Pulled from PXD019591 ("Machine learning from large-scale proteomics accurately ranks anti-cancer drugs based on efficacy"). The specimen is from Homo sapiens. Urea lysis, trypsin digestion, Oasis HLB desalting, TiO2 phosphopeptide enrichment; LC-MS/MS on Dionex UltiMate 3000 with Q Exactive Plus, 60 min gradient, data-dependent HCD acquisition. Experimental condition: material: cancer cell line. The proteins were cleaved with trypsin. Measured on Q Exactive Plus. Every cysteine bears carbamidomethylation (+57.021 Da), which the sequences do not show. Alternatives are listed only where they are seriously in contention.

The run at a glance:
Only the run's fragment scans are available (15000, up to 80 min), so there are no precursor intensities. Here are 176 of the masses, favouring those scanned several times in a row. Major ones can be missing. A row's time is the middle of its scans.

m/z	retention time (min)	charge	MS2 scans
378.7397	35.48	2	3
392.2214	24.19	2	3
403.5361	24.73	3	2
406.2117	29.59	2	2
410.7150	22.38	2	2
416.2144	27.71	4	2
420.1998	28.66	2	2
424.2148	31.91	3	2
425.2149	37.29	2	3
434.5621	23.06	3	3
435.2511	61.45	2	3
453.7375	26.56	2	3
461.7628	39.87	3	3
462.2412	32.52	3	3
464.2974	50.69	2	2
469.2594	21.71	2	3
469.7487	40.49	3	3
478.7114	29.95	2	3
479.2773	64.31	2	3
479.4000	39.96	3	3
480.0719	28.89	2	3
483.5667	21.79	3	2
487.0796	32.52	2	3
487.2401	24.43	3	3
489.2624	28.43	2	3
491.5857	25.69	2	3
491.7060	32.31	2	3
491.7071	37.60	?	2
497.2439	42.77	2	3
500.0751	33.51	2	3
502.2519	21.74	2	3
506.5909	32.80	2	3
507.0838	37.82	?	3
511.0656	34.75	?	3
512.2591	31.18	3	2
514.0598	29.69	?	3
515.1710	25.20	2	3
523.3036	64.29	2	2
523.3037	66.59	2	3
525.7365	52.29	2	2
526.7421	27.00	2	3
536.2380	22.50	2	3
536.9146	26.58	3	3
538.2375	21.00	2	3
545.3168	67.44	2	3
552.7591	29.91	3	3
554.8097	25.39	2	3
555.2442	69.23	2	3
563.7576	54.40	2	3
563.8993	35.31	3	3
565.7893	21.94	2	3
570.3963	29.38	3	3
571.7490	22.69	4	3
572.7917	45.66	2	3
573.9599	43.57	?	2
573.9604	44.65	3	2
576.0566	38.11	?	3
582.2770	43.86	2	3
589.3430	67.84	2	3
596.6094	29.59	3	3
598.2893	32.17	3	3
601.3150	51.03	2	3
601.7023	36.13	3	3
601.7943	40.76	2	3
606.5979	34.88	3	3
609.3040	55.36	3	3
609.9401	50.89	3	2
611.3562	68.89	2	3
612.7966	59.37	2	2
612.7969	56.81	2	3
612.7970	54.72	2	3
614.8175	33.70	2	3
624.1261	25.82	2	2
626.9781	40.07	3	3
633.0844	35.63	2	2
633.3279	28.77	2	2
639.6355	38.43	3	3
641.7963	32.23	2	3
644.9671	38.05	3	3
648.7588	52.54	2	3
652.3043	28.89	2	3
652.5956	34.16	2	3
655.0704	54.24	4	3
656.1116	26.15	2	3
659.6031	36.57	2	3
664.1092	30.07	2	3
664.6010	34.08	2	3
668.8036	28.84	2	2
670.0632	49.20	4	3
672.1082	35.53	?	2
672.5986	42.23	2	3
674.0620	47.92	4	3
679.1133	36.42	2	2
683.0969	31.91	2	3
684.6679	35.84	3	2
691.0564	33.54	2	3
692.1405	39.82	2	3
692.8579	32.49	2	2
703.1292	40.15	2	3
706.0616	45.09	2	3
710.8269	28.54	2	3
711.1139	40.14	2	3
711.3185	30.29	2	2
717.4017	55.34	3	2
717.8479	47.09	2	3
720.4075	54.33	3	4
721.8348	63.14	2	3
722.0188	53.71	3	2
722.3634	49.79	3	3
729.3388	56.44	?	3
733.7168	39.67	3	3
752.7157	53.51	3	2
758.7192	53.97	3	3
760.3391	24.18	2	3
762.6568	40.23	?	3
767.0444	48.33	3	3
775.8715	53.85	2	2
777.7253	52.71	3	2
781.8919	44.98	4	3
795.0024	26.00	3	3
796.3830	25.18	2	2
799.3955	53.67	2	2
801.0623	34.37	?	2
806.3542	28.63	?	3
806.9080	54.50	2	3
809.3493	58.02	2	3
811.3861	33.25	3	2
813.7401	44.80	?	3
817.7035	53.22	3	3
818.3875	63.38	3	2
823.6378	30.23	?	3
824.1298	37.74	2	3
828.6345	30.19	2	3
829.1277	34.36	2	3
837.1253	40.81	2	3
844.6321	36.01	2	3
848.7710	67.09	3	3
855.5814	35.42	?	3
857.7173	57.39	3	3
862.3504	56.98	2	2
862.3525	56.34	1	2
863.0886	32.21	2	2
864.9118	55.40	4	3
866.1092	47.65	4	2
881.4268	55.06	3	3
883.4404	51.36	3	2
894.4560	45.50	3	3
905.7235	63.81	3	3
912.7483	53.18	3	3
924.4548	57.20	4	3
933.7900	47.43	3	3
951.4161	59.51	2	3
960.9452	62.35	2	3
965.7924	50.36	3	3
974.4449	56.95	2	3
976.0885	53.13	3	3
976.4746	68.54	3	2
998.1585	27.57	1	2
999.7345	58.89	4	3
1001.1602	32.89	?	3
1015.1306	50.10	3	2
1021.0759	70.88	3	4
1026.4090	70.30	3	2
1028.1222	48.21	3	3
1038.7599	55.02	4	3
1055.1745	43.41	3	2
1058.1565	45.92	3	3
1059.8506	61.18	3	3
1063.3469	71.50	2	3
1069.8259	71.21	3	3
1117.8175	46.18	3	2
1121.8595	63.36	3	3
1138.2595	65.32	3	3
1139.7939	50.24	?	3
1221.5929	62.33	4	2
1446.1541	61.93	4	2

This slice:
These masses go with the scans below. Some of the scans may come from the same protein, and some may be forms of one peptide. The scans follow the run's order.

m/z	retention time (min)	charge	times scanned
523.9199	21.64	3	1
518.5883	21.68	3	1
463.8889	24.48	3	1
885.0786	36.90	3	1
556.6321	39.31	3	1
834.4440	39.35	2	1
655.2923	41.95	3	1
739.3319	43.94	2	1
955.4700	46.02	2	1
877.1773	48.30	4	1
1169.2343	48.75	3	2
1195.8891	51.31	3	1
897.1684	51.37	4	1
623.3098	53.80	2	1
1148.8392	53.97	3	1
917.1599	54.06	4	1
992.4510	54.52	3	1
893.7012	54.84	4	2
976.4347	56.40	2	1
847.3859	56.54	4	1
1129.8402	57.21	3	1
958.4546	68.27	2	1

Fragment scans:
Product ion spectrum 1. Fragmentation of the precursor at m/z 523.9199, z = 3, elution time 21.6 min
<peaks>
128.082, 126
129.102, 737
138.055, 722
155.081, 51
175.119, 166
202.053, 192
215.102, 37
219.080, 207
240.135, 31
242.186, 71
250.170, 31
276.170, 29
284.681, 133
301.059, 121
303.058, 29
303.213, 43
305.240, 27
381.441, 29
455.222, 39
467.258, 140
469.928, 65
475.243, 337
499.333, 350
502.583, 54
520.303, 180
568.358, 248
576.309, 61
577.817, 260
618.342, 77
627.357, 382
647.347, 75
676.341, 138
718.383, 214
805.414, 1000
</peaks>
What each peak is:
- y11-H3PO4²⁺, 627.357
- y4, 499.333
- y10-H3PO4²⁺, 577.817
- y5-H3PO4, 568.358
- b2, 219.080
- y9-H3PO4²⁺, 520.303
- y1, 175.119
- y11²⁺, 676.341
- y5-H3PO4²⁺, 284.681
- precursor-CH4SO³⁺, 502.583
- b2-CH4SO, 155.081
- y2, 303.213
- y4²⁺, 250.170
Best hit: AM(ox)VDSQQKS(ph)PVKR (high)
Source protein: Isoform 3 of Dystonin (DST, Q03001-3) (or a close relative)

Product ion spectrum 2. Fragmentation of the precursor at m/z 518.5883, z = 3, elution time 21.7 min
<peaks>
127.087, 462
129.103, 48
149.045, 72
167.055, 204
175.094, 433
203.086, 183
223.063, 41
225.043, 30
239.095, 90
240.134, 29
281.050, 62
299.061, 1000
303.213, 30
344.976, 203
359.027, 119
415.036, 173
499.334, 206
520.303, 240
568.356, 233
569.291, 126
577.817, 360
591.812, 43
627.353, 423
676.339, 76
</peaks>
Against scan 1, the neutral mass is about 15.99 Da lighter. Shared peaks include that scan's y2, y4 and y11²⁺. Shifted by that mass: scan 1's b2 to 203.086.
What each peak is:
- y11-H3PO4²⁺, 627.353
- y10-H3PO4²⁺, 577.817
- y9-H3PO4²⁺, 520.303
- y5-H3PO4, 568.356
- y4, 499.334
- b2, 203.086
- y9²⁺, 569.291
- y11²⁺, 676.339
- y2, 303.213
Best hit: AMVDSQQKS(ph)PVKR (high)
Source protein: Isoform 3 of Dystonin (DST, Q03001-3) (or a close relative)

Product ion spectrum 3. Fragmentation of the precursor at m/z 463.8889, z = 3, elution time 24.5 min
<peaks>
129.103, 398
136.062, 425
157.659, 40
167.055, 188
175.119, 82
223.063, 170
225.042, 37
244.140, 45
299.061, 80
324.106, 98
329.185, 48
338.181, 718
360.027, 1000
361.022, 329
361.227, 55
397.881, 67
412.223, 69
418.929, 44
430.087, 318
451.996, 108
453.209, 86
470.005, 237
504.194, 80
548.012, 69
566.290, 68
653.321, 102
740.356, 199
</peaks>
What each peak is:
- y2, 338.181
- y6, 740.356
- y5, 653.321
- b2, 324.106
- y3, 453.209
- y1, 175.119
- b4-H2O, 504.194
- y4, 566.290
Best hit: RS(ph)PTKSSLDYR (medium); else RSPT(ph)KSSLDYR (very low)
Source protein: RNA-binding protein 14 (RBM14, Q96PK6)

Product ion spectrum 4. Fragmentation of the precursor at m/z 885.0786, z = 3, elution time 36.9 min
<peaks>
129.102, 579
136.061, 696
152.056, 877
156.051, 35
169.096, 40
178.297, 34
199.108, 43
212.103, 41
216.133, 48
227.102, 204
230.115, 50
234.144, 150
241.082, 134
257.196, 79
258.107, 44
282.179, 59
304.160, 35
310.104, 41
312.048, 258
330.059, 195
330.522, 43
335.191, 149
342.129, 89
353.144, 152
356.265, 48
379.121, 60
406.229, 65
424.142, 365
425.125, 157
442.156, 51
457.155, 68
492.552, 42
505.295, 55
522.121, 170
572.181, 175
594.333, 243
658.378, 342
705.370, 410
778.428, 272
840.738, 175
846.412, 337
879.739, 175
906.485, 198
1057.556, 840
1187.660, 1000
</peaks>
What each peak is:
- y12, 1187.660
- y20²⁺, 1057.556
- y1-H2O, 129.102
- y13²⁺, 658.378
- y8, 778.428
- y12²⁺, 594.333
- internal-PE, 227.102
- y9, 906.485
- internal-PEDDD, 572.181
- b4-H2O, 522.121
- y2, 234.144
- y3, 335.191
- b2-NH3, 241.082
- internal-DPE, 342.129
- internal-KK, 257.196
- internal-DPED, 457.155
- y4, 406.229
- internal-PAL, 282.179
- y5, 505.295
- b4-H3PO4, 442.156
- a2, 230.115
- y2-H2O, 216.133
- internal-VKK, 356.265
- b2, 258.107
- internal-PE-CO, 199.108
- internal-PA, 169.096
Best hit: QES(ph)DPEDDDVKKPALQSSVVATSK (fairly high)
Source protein: Pinin (PNN, Q9H307)

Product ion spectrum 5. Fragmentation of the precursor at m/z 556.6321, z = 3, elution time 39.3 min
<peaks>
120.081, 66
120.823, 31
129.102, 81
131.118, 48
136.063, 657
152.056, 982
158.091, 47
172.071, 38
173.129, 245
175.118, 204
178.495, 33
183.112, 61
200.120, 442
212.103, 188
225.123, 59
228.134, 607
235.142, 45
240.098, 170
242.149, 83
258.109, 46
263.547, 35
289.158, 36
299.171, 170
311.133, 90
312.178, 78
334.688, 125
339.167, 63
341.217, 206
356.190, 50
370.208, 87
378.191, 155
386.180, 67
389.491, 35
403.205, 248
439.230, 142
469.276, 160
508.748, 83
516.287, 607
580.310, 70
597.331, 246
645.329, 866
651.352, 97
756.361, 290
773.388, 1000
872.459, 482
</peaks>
What each peak is:
- y6, 773.388
- y5, 645.329
- b2, 228.134
- y4, 516.287
- y7, 872.459
- y6-NH3, 756.361
- y3, 403.205
- b5, 597.331
- b3, 341.217
- y1, 175.118
- internal-QE-H2O, 240.098
- internal-AQV, 299.171
- b4, 469.276
- y6-H2O²⁺, 378.191
- internal-QLQ, 370.208
- internal-QL, 242.149
- b5-NH3, 580.310
- y3-NH3, 386.180
- internal-QVQ, 356.190
- y1-NH3, 158.091
- internal-QE, 258.109
- y2, 289.158
Best hit: VQLQQAQVQELNNR (high)
Source protein: Isoform 3 of Dystonin (DST, Q03001-3)

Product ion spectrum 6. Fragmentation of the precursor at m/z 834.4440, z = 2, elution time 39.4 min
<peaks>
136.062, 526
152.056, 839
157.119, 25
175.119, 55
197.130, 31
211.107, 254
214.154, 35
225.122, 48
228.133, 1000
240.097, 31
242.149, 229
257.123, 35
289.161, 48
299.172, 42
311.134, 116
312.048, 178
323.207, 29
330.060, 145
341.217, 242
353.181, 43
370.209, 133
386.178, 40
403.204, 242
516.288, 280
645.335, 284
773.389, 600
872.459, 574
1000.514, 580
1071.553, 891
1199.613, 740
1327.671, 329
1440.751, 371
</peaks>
The same neutral mass as scan 5, in a different charge state and at about the same time. The peaks in common include that scan's b3, y1, y2, y3, y4, y5, y6 and y7.
What each peak is:
- b2, 228.133
- y9, 1071.553
- y10, 1199.613
- y6, 773.389
- y8, 1000.514
- y7, 872.459
- y12, 1440.751
- y11, 1327.671
- y5, 645.335
- y4, 516.288
- b2-NH3, 211.107
- y3, 403.204
- b3, 341.217
- internal-QL, 242.149
- internal-QLQ, 370.209
- y1, 175.119
- y2, 289.161
- internal-AQV, 299.172
- y3-NH3, 386.178
- internal-QL-CO, 214.154
- internal-QQ, 257.123
- b3-H2O, 323.207
Best hit: VQLQQAQVQELNNR (high)
Source protein: Isoform 3 of Dystonin (DST, Q03001-3)

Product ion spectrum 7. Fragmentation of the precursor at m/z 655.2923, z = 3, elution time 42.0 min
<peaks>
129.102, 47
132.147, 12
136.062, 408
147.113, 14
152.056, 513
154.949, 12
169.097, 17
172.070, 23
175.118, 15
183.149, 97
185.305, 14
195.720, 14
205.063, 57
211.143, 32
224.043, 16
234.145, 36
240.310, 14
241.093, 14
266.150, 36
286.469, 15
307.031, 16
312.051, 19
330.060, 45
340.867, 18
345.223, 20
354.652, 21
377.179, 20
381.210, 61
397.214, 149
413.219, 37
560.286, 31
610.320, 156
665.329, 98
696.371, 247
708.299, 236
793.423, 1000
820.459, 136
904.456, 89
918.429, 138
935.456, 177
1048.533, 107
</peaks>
What each peak is:
- y7, 793.423
- y6, 696.371
- y7²⁺, 397.214
- y8-NH3, 904.456
- y3, 381.210
- b2, 205.063
- y1-H2O, 129.102
- internal-PPAF, 413.219
- y2, 234.145
- internal-PPA, 266.150
- internal-PPAFF, 560.286
- y1, 147.113
Best hit: M(ox)GSKS(ph)PGNTSQPPAFFSK (low); else M(ox)GSKSPGNT(ph)SQPPAFFSK (very low); else M(ox)GSKSPGNTS(ph)QPPAFFSK (very low); else M(ox)GS(ph)KSPGNTSQPPAFFSK (very low)
Source protein: Nuclear receptor corepressor 2 (NCOR2, Q9Y618)

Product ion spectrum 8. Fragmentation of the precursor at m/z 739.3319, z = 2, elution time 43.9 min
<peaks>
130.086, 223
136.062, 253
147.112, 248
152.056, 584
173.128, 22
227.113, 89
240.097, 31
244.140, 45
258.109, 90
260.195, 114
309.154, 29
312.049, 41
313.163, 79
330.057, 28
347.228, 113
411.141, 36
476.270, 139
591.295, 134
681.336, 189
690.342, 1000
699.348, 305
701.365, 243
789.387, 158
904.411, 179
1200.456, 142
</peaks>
What each peak is:
- precursor-H3PO4²⁺, 690.342
- y1, 147.112
- y1-NH3, 130.086
- b8-H3PO4, 904.411
- b7-H3PO4, 789.387
- b10-H2O, 1200.456
- y4, 476.270
- y5, 591.295
- y2, 260.195
- y3, 347.228
- b2-NH3, 227.113
- b3-H3PO4, 313.163
- b2, 244.140
- b3, 411.141
Best hit: SRS(ph)FTLDDESLK (fairly high)
Source protein: Proline and serine-rich protein 2 (PROSER2, Q86WR7)

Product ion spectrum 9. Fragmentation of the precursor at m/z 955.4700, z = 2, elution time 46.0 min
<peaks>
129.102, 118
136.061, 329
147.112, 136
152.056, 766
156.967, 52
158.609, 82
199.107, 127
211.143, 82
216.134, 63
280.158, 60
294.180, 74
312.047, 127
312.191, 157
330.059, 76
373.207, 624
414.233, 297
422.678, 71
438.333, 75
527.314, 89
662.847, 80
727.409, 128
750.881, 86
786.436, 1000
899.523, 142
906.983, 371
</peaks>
What each peak is:
- y7, 786.436
- y3, 373.207
- internal-PTSK, 414.233
- b3, 312.191
- y8, 899.523
- y1, 147.112
- b2, 199.107
- y1-H2O, 129.102
- y14-H3PO4²⁺, 750.881
- internal-PL, 211.143
- b3-H2O, 294.180
- internal-SK, 216.134
Best hit: TPLSQS(ph)MSVLPTSKPEK (very low); else TPLSQSMS(ph)VLPTSKPEK (very low); else TPLS(ph)QSMSVLPTSKPEK (very low)
Source protein: Rab11 family-interacting protein 1 (RAB11FIP1, Q6WKZ4)

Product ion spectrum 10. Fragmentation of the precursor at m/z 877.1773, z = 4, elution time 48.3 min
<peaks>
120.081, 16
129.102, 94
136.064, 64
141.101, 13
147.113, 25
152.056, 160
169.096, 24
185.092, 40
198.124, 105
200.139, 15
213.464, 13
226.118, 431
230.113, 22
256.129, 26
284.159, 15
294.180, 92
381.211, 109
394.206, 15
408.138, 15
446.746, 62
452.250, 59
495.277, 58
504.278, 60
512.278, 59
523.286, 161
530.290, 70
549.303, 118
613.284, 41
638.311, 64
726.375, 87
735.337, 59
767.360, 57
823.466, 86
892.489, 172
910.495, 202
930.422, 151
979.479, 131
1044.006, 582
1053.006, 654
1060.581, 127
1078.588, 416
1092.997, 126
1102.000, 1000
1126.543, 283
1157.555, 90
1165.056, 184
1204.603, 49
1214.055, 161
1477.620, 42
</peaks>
What each peak is:
- y19²⁺, 1102.000
- y19-H3PO4²⁺, 1053.006
- internal-PQ, 226.118
- b11, 1078.588
- y10, 1126.543
- b9, 910.495
- b9-H2O, 892.489
- y5, 523.286
- y8, 930.422
- b11-H2O, 1060.581
- y19-H2O²⁺, 1092.997
- internal-PPVSPA, 549.303
- y3, 381.211
- internal-PQ-CO, 198.124
- y1-H2O, 129.102
- y2, 294.180
- internal-PTEERL, 726.375
- b8, 823.466
- b5, 530.290
- y6, 638.311
- b9-H2O²⁺, 446.746
- b10²⁺, 504.278
- y4, 452.250
- b5-H2O, 512.278
- b10-H2O²⁺, 495.277
- y7, 767.360
- y13, 1477.620
- internal-SP, 185.092
- internal-SPA, 256.129
- y1, 147.113
- internal-PA, 169.096
- internal-TQ, 230.113
- Imm-F, 120.081
- internal-YED, 408.138
- internal-PAPQ, 394.206
- b2, 200.139
- b3-NH3, 284.159
- internal-PA-CO, 141.101
Best hit: AKTQTPPVSPAPQPTEERLPSS(ph)PVYEDAASFK (medium); else AKTQTPPVSPAPQPTEERLPS(ph)SPVYEDAASFK (very low)
Source protein: Src substrate cortactin (CTTN, Q14247)

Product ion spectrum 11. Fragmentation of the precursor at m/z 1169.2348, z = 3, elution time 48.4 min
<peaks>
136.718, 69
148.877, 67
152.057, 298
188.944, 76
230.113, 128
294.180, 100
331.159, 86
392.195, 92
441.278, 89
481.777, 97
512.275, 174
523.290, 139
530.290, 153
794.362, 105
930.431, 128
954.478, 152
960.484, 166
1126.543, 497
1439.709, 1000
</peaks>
What each peak is:
- y27-H3PO4²⁺, 1439.709
- y10, 1126.543
- b5-H2O, 512.275
- b5, 530.290
- y5, 523.290
- internal-TQ, 230.113
- y8, 930.431
- y2, 294.180
- internal-TQT, 331.159
Best hit: AKTQTPPVSPAPQPTEERLPSS(ph)PVYEDAASFK (very low); else AKTQTPPVS(ph)PAPQPTEERLPSSPVYEDAASFK (very low)
Source protein: Src substrate cortactin (CTTN, Q14247), if the peptide is right

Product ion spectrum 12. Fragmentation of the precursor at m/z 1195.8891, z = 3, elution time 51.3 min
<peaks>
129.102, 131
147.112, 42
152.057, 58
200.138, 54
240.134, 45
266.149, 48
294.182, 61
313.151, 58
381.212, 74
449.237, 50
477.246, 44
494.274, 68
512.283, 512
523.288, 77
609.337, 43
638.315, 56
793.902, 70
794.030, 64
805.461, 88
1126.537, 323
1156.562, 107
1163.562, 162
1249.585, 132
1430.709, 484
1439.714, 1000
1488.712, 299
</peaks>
What each peak is:
- y27-H3PO4²⁺, 1439.714
- b5-H3PO4, 512.283
- y10, 1126.537
- y27²⁺, 1488.712
- y1-H2O, 129.102
- b8-H3PO4, 805.461
- y5, 523.288
- y3, 381.212
- y2, 294.182
- y6, 638.315
- b2, 200.138
- internal-PAP, 266.149
- b6-H3PO4, 609.337
- y1, 147.112
Best hit: AKTQT(ph)PPVSPAPQPTEERLPSS(ph)PVYEDAASFK (very low); else AKTQT(ph)PPVS(ph)PAPQPTEERLPSSPVYEDAASFK (very low); else AKT(ph)QTPPVSPAPQPTEERLPSS(ph)PVYEDAASFK (very low); else AKTQT(ph)PPVSPAPQPTEERLPS(ph)SPVYEDAASFK (very low)
Source protein: Src substrate cortactin (CTTN, Q14247), if the peptide is right

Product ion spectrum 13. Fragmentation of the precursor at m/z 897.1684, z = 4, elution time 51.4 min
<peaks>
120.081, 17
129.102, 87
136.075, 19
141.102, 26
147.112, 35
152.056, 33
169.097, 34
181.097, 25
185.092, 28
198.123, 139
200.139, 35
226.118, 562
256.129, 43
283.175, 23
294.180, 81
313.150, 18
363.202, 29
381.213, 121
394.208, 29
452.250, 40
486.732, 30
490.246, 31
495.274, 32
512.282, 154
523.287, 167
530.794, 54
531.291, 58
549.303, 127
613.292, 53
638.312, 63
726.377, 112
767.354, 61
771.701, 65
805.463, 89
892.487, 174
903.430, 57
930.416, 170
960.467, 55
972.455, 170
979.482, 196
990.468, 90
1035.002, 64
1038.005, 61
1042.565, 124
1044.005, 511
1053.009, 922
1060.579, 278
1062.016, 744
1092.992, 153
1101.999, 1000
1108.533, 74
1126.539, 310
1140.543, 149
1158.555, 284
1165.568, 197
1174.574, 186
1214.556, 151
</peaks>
What each peak is:
- y19²⁺, 1101.999
- y19-H3PO4²⁺, 1053.009
- internal-PQ, 226.118
- y10, 1126.539
- b11, 1158.555
- b11-H3PO4, 1060.579
- y21-H3PO4²⁺, 1165.568
- b9-H3PO4, 892.487
- y8, 930.416
- b9-H2O, 972.455
- y5, 523.287
- b5-H3PO4, 512.282
- y19-H2O²⁺, 1092.992
- y21²⁺, 1214.556
- b11-H2O, 1140.543
- internal-PQ-CO, 198.123
- internal-PPVSPA, 549.303
- y3, 381.213
- internal-PTEERL, 726.377
- b9, 990.468
- b8-H3PO4, 805.463
- y1-H2O, 129.102
- y2, 294.180
- y10-H2O, 1108.533
- y6, 638.312
- y7, 767.354
- b11-H3PO4²⁺+i, 531.291
- b8, 903.430
- b11-H3PO4²⁺, 530.794
- internal-PTEER, 613.292
- internal-SPA, 256.129
- y4, 452.250
- b2, 200.139
- y1, 147.112
- internal-PA, 169.097
- b10-H3PO4²⁺, 495.274
- b9-H2O²⁺, 486.732
- internal-PAPQ, 394.208
- y3-H2O, 363.202
- internal-SP, 185.092
- internal-PA-CO, 141.102
- b3-H2O, 283.175
- Imm-Y, 136.075
- Imm-F, 120.081
Best hit: AKTQT(ph)PPVSPAPQPTEERLPSS(ph)PVYEDAASFK (medium); else AKT(ph)QTPPVSPAPQPTEERLPSS(ph)PVYEDAASFK (very low); else AKTQT(ph)PPVSPAPQPTEERLPS(ph)SPVYEDAASFK (very low)
Source protein: Src substrate cortactin (CTTN, Q14247)

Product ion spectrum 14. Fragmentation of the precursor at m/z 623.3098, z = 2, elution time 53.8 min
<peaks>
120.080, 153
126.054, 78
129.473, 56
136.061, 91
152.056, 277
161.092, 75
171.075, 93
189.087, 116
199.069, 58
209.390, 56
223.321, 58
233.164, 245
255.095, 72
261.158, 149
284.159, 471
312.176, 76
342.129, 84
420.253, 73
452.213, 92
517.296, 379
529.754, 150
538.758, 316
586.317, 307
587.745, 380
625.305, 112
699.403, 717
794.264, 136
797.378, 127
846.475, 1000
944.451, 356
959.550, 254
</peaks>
What each peak is:
- y8-H3PO4, 846.475
- y7-H3PO4, 699.403
- b3-H2O, 284.159
- y5, 517.296
- y8, 944.451
- y6-H3PO4, 586.317
- y9-H3PO4, 959.550
- internal-IF-CO, 233.164
- Imm-F, 120.080
- internal-IF, 261.158
- y7, 797.378
- b2, 189.087
- b2-H2O, 171.075
- a2, 161.092
- y4, 420.253
Best hit: STIFIS(ph)PSSVK (high)
Source protein: Protein ITPRID2 (ITPRID2, P28290)

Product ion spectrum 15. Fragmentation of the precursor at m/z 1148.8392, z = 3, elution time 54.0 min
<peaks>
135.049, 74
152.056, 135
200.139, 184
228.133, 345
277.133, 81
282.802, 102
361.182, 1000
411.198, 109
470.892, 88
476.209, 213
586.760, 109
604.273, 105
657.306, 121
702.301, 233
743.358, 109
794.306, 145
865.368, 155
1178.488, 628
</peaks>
What each peak is: nothing assigned
Best hit: no peptide assigned

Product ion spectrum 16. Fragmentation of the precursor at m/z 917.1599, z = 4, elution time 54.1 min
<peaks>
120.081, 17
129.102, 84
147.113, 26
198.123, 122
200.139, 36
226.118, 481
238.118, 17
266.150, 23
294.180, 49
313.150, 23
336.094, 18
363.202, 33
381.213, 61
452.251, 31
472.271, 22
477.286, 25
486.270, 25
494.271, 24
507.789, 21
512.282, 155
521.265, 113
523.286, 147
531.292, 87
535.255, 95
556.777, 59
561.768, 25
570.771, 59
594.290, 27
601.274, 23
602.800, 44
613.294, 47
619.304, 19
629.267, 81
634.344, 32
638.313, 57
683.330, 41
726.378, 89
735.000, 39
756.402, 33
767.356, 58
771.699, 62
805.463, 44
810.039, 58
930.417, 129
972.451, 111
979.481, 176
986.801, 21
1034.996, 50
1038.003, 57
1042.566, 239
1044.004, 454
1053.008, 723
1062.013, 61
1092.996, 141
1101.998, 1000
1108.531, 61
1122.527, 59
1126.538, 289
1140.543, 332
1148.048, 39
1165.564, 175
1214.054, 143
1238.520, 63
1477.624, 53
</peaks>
What each peak is:
- y19²⁺, 1101.998
- y19-H3PO4²⁺, 1053.008
- internal-PQ, 226.118
- b11-H3PO4, 1140.543
- y10, 1126.538
- y21-H3PO4²⁺, 1165.564
- b5-H3PO4, 512.282
- y5, 523.286
- y19-H2O²⁺, 1092.996
- y8, 930.417
- internal-PQ-CO, 198.123
- b9-H3PO4, 972.451
- b10-H3PO4²⁺, 535.255
- internal-PTEERL, 726.378
- y1-H2O, 129.102
- internal-PPVS(ph)PA, 629.267
- b11, 1238.520
- y3, 381.213
- y10-H2O, 1108.531
- b11-H3PO4²⁺, 570.771
- y7, 767.356
- y21³⁺, 810.039
- y6, 638.313
- y13, 1477.624
- y2, 294.180
- internal-PTEER, 613.294
- b13-H3PO4²⁺, 683.330
- y19³⁺, 735.000
- b2, 200.139
- y3-H2O, 363.202
- y4, 452.251
- y1, 147.113
- internal-PAP, 266.150
- b12-H3PO4²⁺, 619.304
- internal-S(ph)PA, 336.094
- Imm-F, 120.081
Best hit: AKTQT(ph)PPVS(ph)PAPQPTEERLPSS(ph)PVYEDAASFK (medium); else AKTQT(ph)PPVS(ph)PAPQPTEERLPS(ph)SPVYEDAASFK (very low); else AKT(ph)QTPPVS(ph)PAPQPTEERLPSS(ph)PVYEDAASFK (very low)
Source protein: Src substrate cortactin (CTTN, Q14247)

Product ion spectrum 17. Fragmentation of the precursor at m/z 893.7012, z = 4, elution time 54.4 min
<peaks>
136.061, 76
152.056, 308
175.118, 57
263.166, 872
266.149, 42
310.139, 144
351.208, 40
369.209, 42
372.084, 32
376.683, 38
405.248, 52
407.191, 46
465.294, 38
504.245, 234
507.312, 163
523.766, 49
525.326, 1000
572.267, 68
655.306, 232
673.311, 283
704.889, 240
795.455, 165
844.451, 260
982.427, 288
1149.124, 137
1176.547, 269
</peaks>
What each peak is:
- y4, 525.326
- y4²⁺, 263.166
- b6, 673.311
- b11, 1176.547
- y13-H3PO4²⁺, 704.889
- internal-PPPPD, 504.245
- b6-H2O, 655.306
- y4-H2O, 507.312
- internal-PPD, 310.139
- b5, 572.267
- y1, 175.118
- internal-PPPL, 405.248
- internal-PPPD, 407.191
- internal-PPA, 266.149
- y6²⁺, 369.209
- b7-H2O²⁺, 376.683
Best hit: KQDAETPPPPDPPAPETLLAPPPLPST(ph)PDPPRR (low); else KQDAETPPPPDPPAPETLLAPPPLPS(ph)TPDPPRR (very low)
Source protein: Proline and serine-rich protein 2 (PROSER2, Q86WR7), if the peptide is right

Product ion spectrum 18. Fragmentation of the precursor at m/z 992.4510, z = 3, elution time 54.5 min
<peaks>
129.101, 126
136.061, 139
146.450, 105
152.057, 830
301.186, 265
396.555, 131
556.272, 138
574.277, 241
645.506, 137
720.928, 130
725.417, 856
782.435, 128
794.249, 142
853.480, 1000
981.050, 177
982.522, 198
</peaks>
What each peak is:
- y9, 853.480
- y7, 725.417
- y3, 301.186
- b6, 574.277
- y10, 982.522
- b6-H2O, 556.272
- y1-H2O, 129.101
Best hit: TGSVQTPPDLES(ph)SEEVDAAEGAPEVVGPK (very low); else TGSVQTPPDLESS(ph)EEVDAAEGAPEVVGPK (very low); else TGSVQT(ph)PPDLESSEEVDAAEGAPEVVGPK (very low)
Source protein: Protein ITPRID2 (ITPRID2, P28290), if the peptide is right

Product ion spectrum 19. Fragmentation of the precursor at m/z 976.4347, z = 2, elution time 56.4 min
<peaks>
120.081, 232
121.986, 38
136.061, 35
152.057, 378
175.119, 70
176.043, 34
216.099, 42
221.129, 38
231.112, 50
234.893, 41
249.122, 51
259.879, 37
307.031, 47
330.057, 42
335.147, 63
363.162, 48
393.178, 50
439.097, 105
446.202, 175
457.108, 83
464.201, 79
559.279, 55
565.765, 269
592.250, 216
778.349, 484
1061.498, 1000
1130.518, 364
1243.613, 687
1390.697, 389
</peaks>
What each peak is:
- y9, 1061.498
- y11-H3PO4, 1243.613
- y6, 778.349
- b14-H3PO4, 1390.697
- y10-H3PO4, 1130.518
- y10-H3PO4²⁺, 565.765
- Imm-F, 120.081
- y4, 592.250
- b5-H2O, 446.202
- y1, 175.119
- y2, 335.147
- b2, 249.122
- b4, 393.178
- b2-H2O, 231.112
- internal-SGAF, 363.162
- internal-SGA, 216.099
- a2, 221.129
Best hit: FTSGAFLS(ph)PSVSVQECR (high)
Source protein: Nuclear pore complex protein Nup98-Nup96 (NUP98, P52948)

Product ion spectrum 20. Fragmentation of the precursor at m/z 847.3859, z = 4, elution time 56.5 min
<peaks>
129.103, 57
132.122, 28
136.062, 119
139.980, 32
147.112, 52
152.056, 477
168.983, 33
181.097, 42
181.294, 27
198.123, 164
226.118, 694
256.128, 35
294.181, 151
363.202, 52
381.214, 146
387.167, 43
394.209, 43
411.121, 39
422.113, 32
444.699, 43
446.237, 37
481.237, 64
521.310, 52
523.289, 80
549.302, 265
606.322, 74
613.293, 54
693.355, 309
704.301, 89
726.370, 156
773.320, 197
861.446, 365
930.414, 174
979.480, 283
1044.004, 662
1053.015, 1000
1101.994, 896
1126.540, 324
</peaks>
What each peak is:
- y19-H3PO4²⁺, 1053.015
- y19²⁺, 1101.994
- internal-PQ, 226.118
- b9-H3PO4, 861.446
- y10, 1126.540
- b7-H3PO4, 693.355
- internal-PPVSPA, 549.302
- b7-H2O, 773.320
- y8, 930.414
- internal-PQ-CO, 198.123
- y2, 294.181
- y3, 381.214
- b6, 704.301
- y5, 523.289
- b6-H3PO4, 606.322
- y1-H2O, 129.103
- internal-PTEER, 613.293
- y1, 147.112
- y3-H2O, 363.202
- internal-PAPQ, 394.209
- b3, 411.121
- internal-SPA, 256.128
Best hit: TQT(ph)PPVSPAPQPTEERLPSS(ph)PVYEDAASFK (low); else T(ph)QTPPVSPAPQPTEERLPSS(ph)PVYEDAASFK (very low); else TQT(ph)PPVSPAPQPTEERLPS(ph)SPVYEDAASFK (very low)
Source protein: Src substrate cortactin (CTTN, Q14247), if the peptide is right

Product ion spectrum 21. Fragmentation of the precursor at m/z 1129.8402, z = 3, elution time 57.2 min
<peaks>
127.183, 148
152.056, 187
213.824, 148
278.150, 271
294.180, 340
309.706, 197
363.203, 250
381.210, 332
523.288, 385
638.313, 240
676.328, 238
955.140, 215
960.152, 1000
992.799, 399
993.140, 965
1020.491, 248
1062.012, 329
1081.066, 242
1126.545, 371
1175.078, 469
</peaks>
What each peak is:
- y27³⁺+i, 993.140
- y27³⁺, 992.799
- y5, 523.288
- y10, 1126.545
- y2, 294.180
- y3, 381.210
- y19²⁺, 1062.012
- y3-H2O, 363.203
- y6, 638.313
Best hit: TQT(ph)PPVS(ph)PAPQPTEERLPSSPVYEDAASFK isolated at M+1 (very low); else T(ph)QT(ph)PPVSPAPQ(deam)PTEERLPSSPVYEDAASFK (very low); else T(ph)QTPPVS(ph)PAPQPTEERLPSSPVYEDAASFK isolated at M+1 (very low); else T(ph)QT(ph)PPVSPAPQPTEERLPSSPVYEDAASFK isolated at M+1 (very low)
Source protein: Src substrate cortactin (CTTN, Q14247), if the peptide is right

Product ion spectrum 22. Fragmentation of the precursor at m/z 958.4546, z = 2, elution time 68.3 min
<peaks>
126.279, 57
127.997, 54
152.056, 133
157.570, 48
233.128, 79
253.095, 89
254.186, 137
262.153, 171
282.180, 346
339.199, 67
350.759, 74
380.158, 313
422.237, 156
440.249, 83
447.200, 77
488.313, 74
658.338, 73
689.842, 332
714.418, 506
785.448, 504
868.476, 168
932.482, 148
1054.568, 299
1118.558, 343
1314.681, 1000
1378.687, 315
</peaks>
What each peak is:
- y11-CH4SO, 1314.681
- y6, 714.418
- y7, 785.448
- b3-H3PO4, 282.180
- y9, 1118.558
- y11²⁺, 689.842
- y11, 1378.687
- b3, 380.158
- y9-CH4SO, 1054.568
- y2, 262.153
- y8, 932.482
- a2, 253.095
- b5-H3PO4, 440.249
- internal-PYW, 447.200
- y4, 488.313
- b4-H3PO4, 339.199
Best hit: S(ph)LVGTPYWM(ox)APELISR (fairly high)
Source protein: Serine/threonine-protein kinase PAK 4 (PAK4, O96013)

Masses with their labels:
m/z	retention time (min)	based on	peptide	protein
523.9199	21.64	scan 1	AM(ox)VDSQQKS(ph)PVKR	DST (or a close relative)
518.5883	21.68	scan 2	AMVDSQQKS(ph)PVKR	DST (or a close relative)
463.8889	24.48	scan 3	RS(ph)PTKSSLDYR (site uncertain)	RBM14
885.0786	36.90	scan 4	QES(ph)DPEDDDVKKPALQSSVVATSK	PNN
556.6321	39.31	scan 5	VQLQQAQVQELNNR	DST
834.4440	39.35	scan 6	VQLQQAQVQELNNR	DST
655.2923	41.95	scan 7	M(ox)GSKS(ph)PGNTSQPPAFFSK (site uncertain)	NCOR2
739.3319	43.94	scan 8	SRS(ph)FTLDDESLK	PROSER2
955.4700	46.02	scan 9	TPLSQS(ph)MSVLPTSKPEK (site uncertain)	RAB11FIP1
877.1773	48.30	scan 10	AKTQTPPVSPAPQPTEERLPSS(ph)PVYEDAASFK (site uncertain)	CTTN
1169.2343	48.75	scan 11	AKTQTPPVSPAPQPTEERLPSS(ph)PVYEDAASFK (only a guess)	CTTN, if the peptide is right
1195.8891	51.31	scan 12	AKTQT(ph)PPVSPAPQPTEERLPSS(ph)PVYEDAASFK (only a guess)	CTTN, if the peptide is right
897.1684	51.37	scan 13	AKTQT(ph)PPVSPAPQPTEERLPSS(ph)PVYEDAASFK (site uncertain)	CTTN
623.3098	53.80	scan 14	STIFIS(ph)PSSVK	ITPRID2
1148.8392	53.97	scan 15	no label	-
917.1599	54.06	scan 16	AKTQT(ph)PPVS(ph)PAPQPTEERLPSS(ph)PVYEDAASFK (site uncertain)	CTTN
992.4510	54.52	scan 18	TGSVQTPPDLES(ph)SEEVDAAEGAPEVVGPK (only a guess)	ITPRID2, if the peptide is right
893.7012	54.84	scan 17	KQDAETPPPPDPPAPETLLAPPPLPST(ph)PDPPRR (only a guess)	PROSER2, if the peptide is right
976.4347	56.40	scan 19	FTSGAFLS(ph)PSVSVQECR	NUP98
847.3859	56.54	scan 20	TQT(ph)PPVSPAPQPTEERLPSS(ph)PVYEDAASFK (only a guess)	CTTN, if the peptide is right
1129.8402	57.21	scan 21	TQT(ph)PPVS(ph)PAPQPTEERLPSSPVYEDAASFK isolated at M+1 (only a guess)	CTTN, if the peptide is right
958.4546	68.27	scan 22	S(ph)LVGTPYWM(ox)APELISR	PAK4

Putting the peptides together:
- Scans 1, 2, 5 and 6: 2 peptides of Isoform 3 of Dystonin (DST, Q03001-3). These scans cover residues 1048-1060 and 1702-1715 of its 2649 residues. 1 of the peptides could also come from a close relative.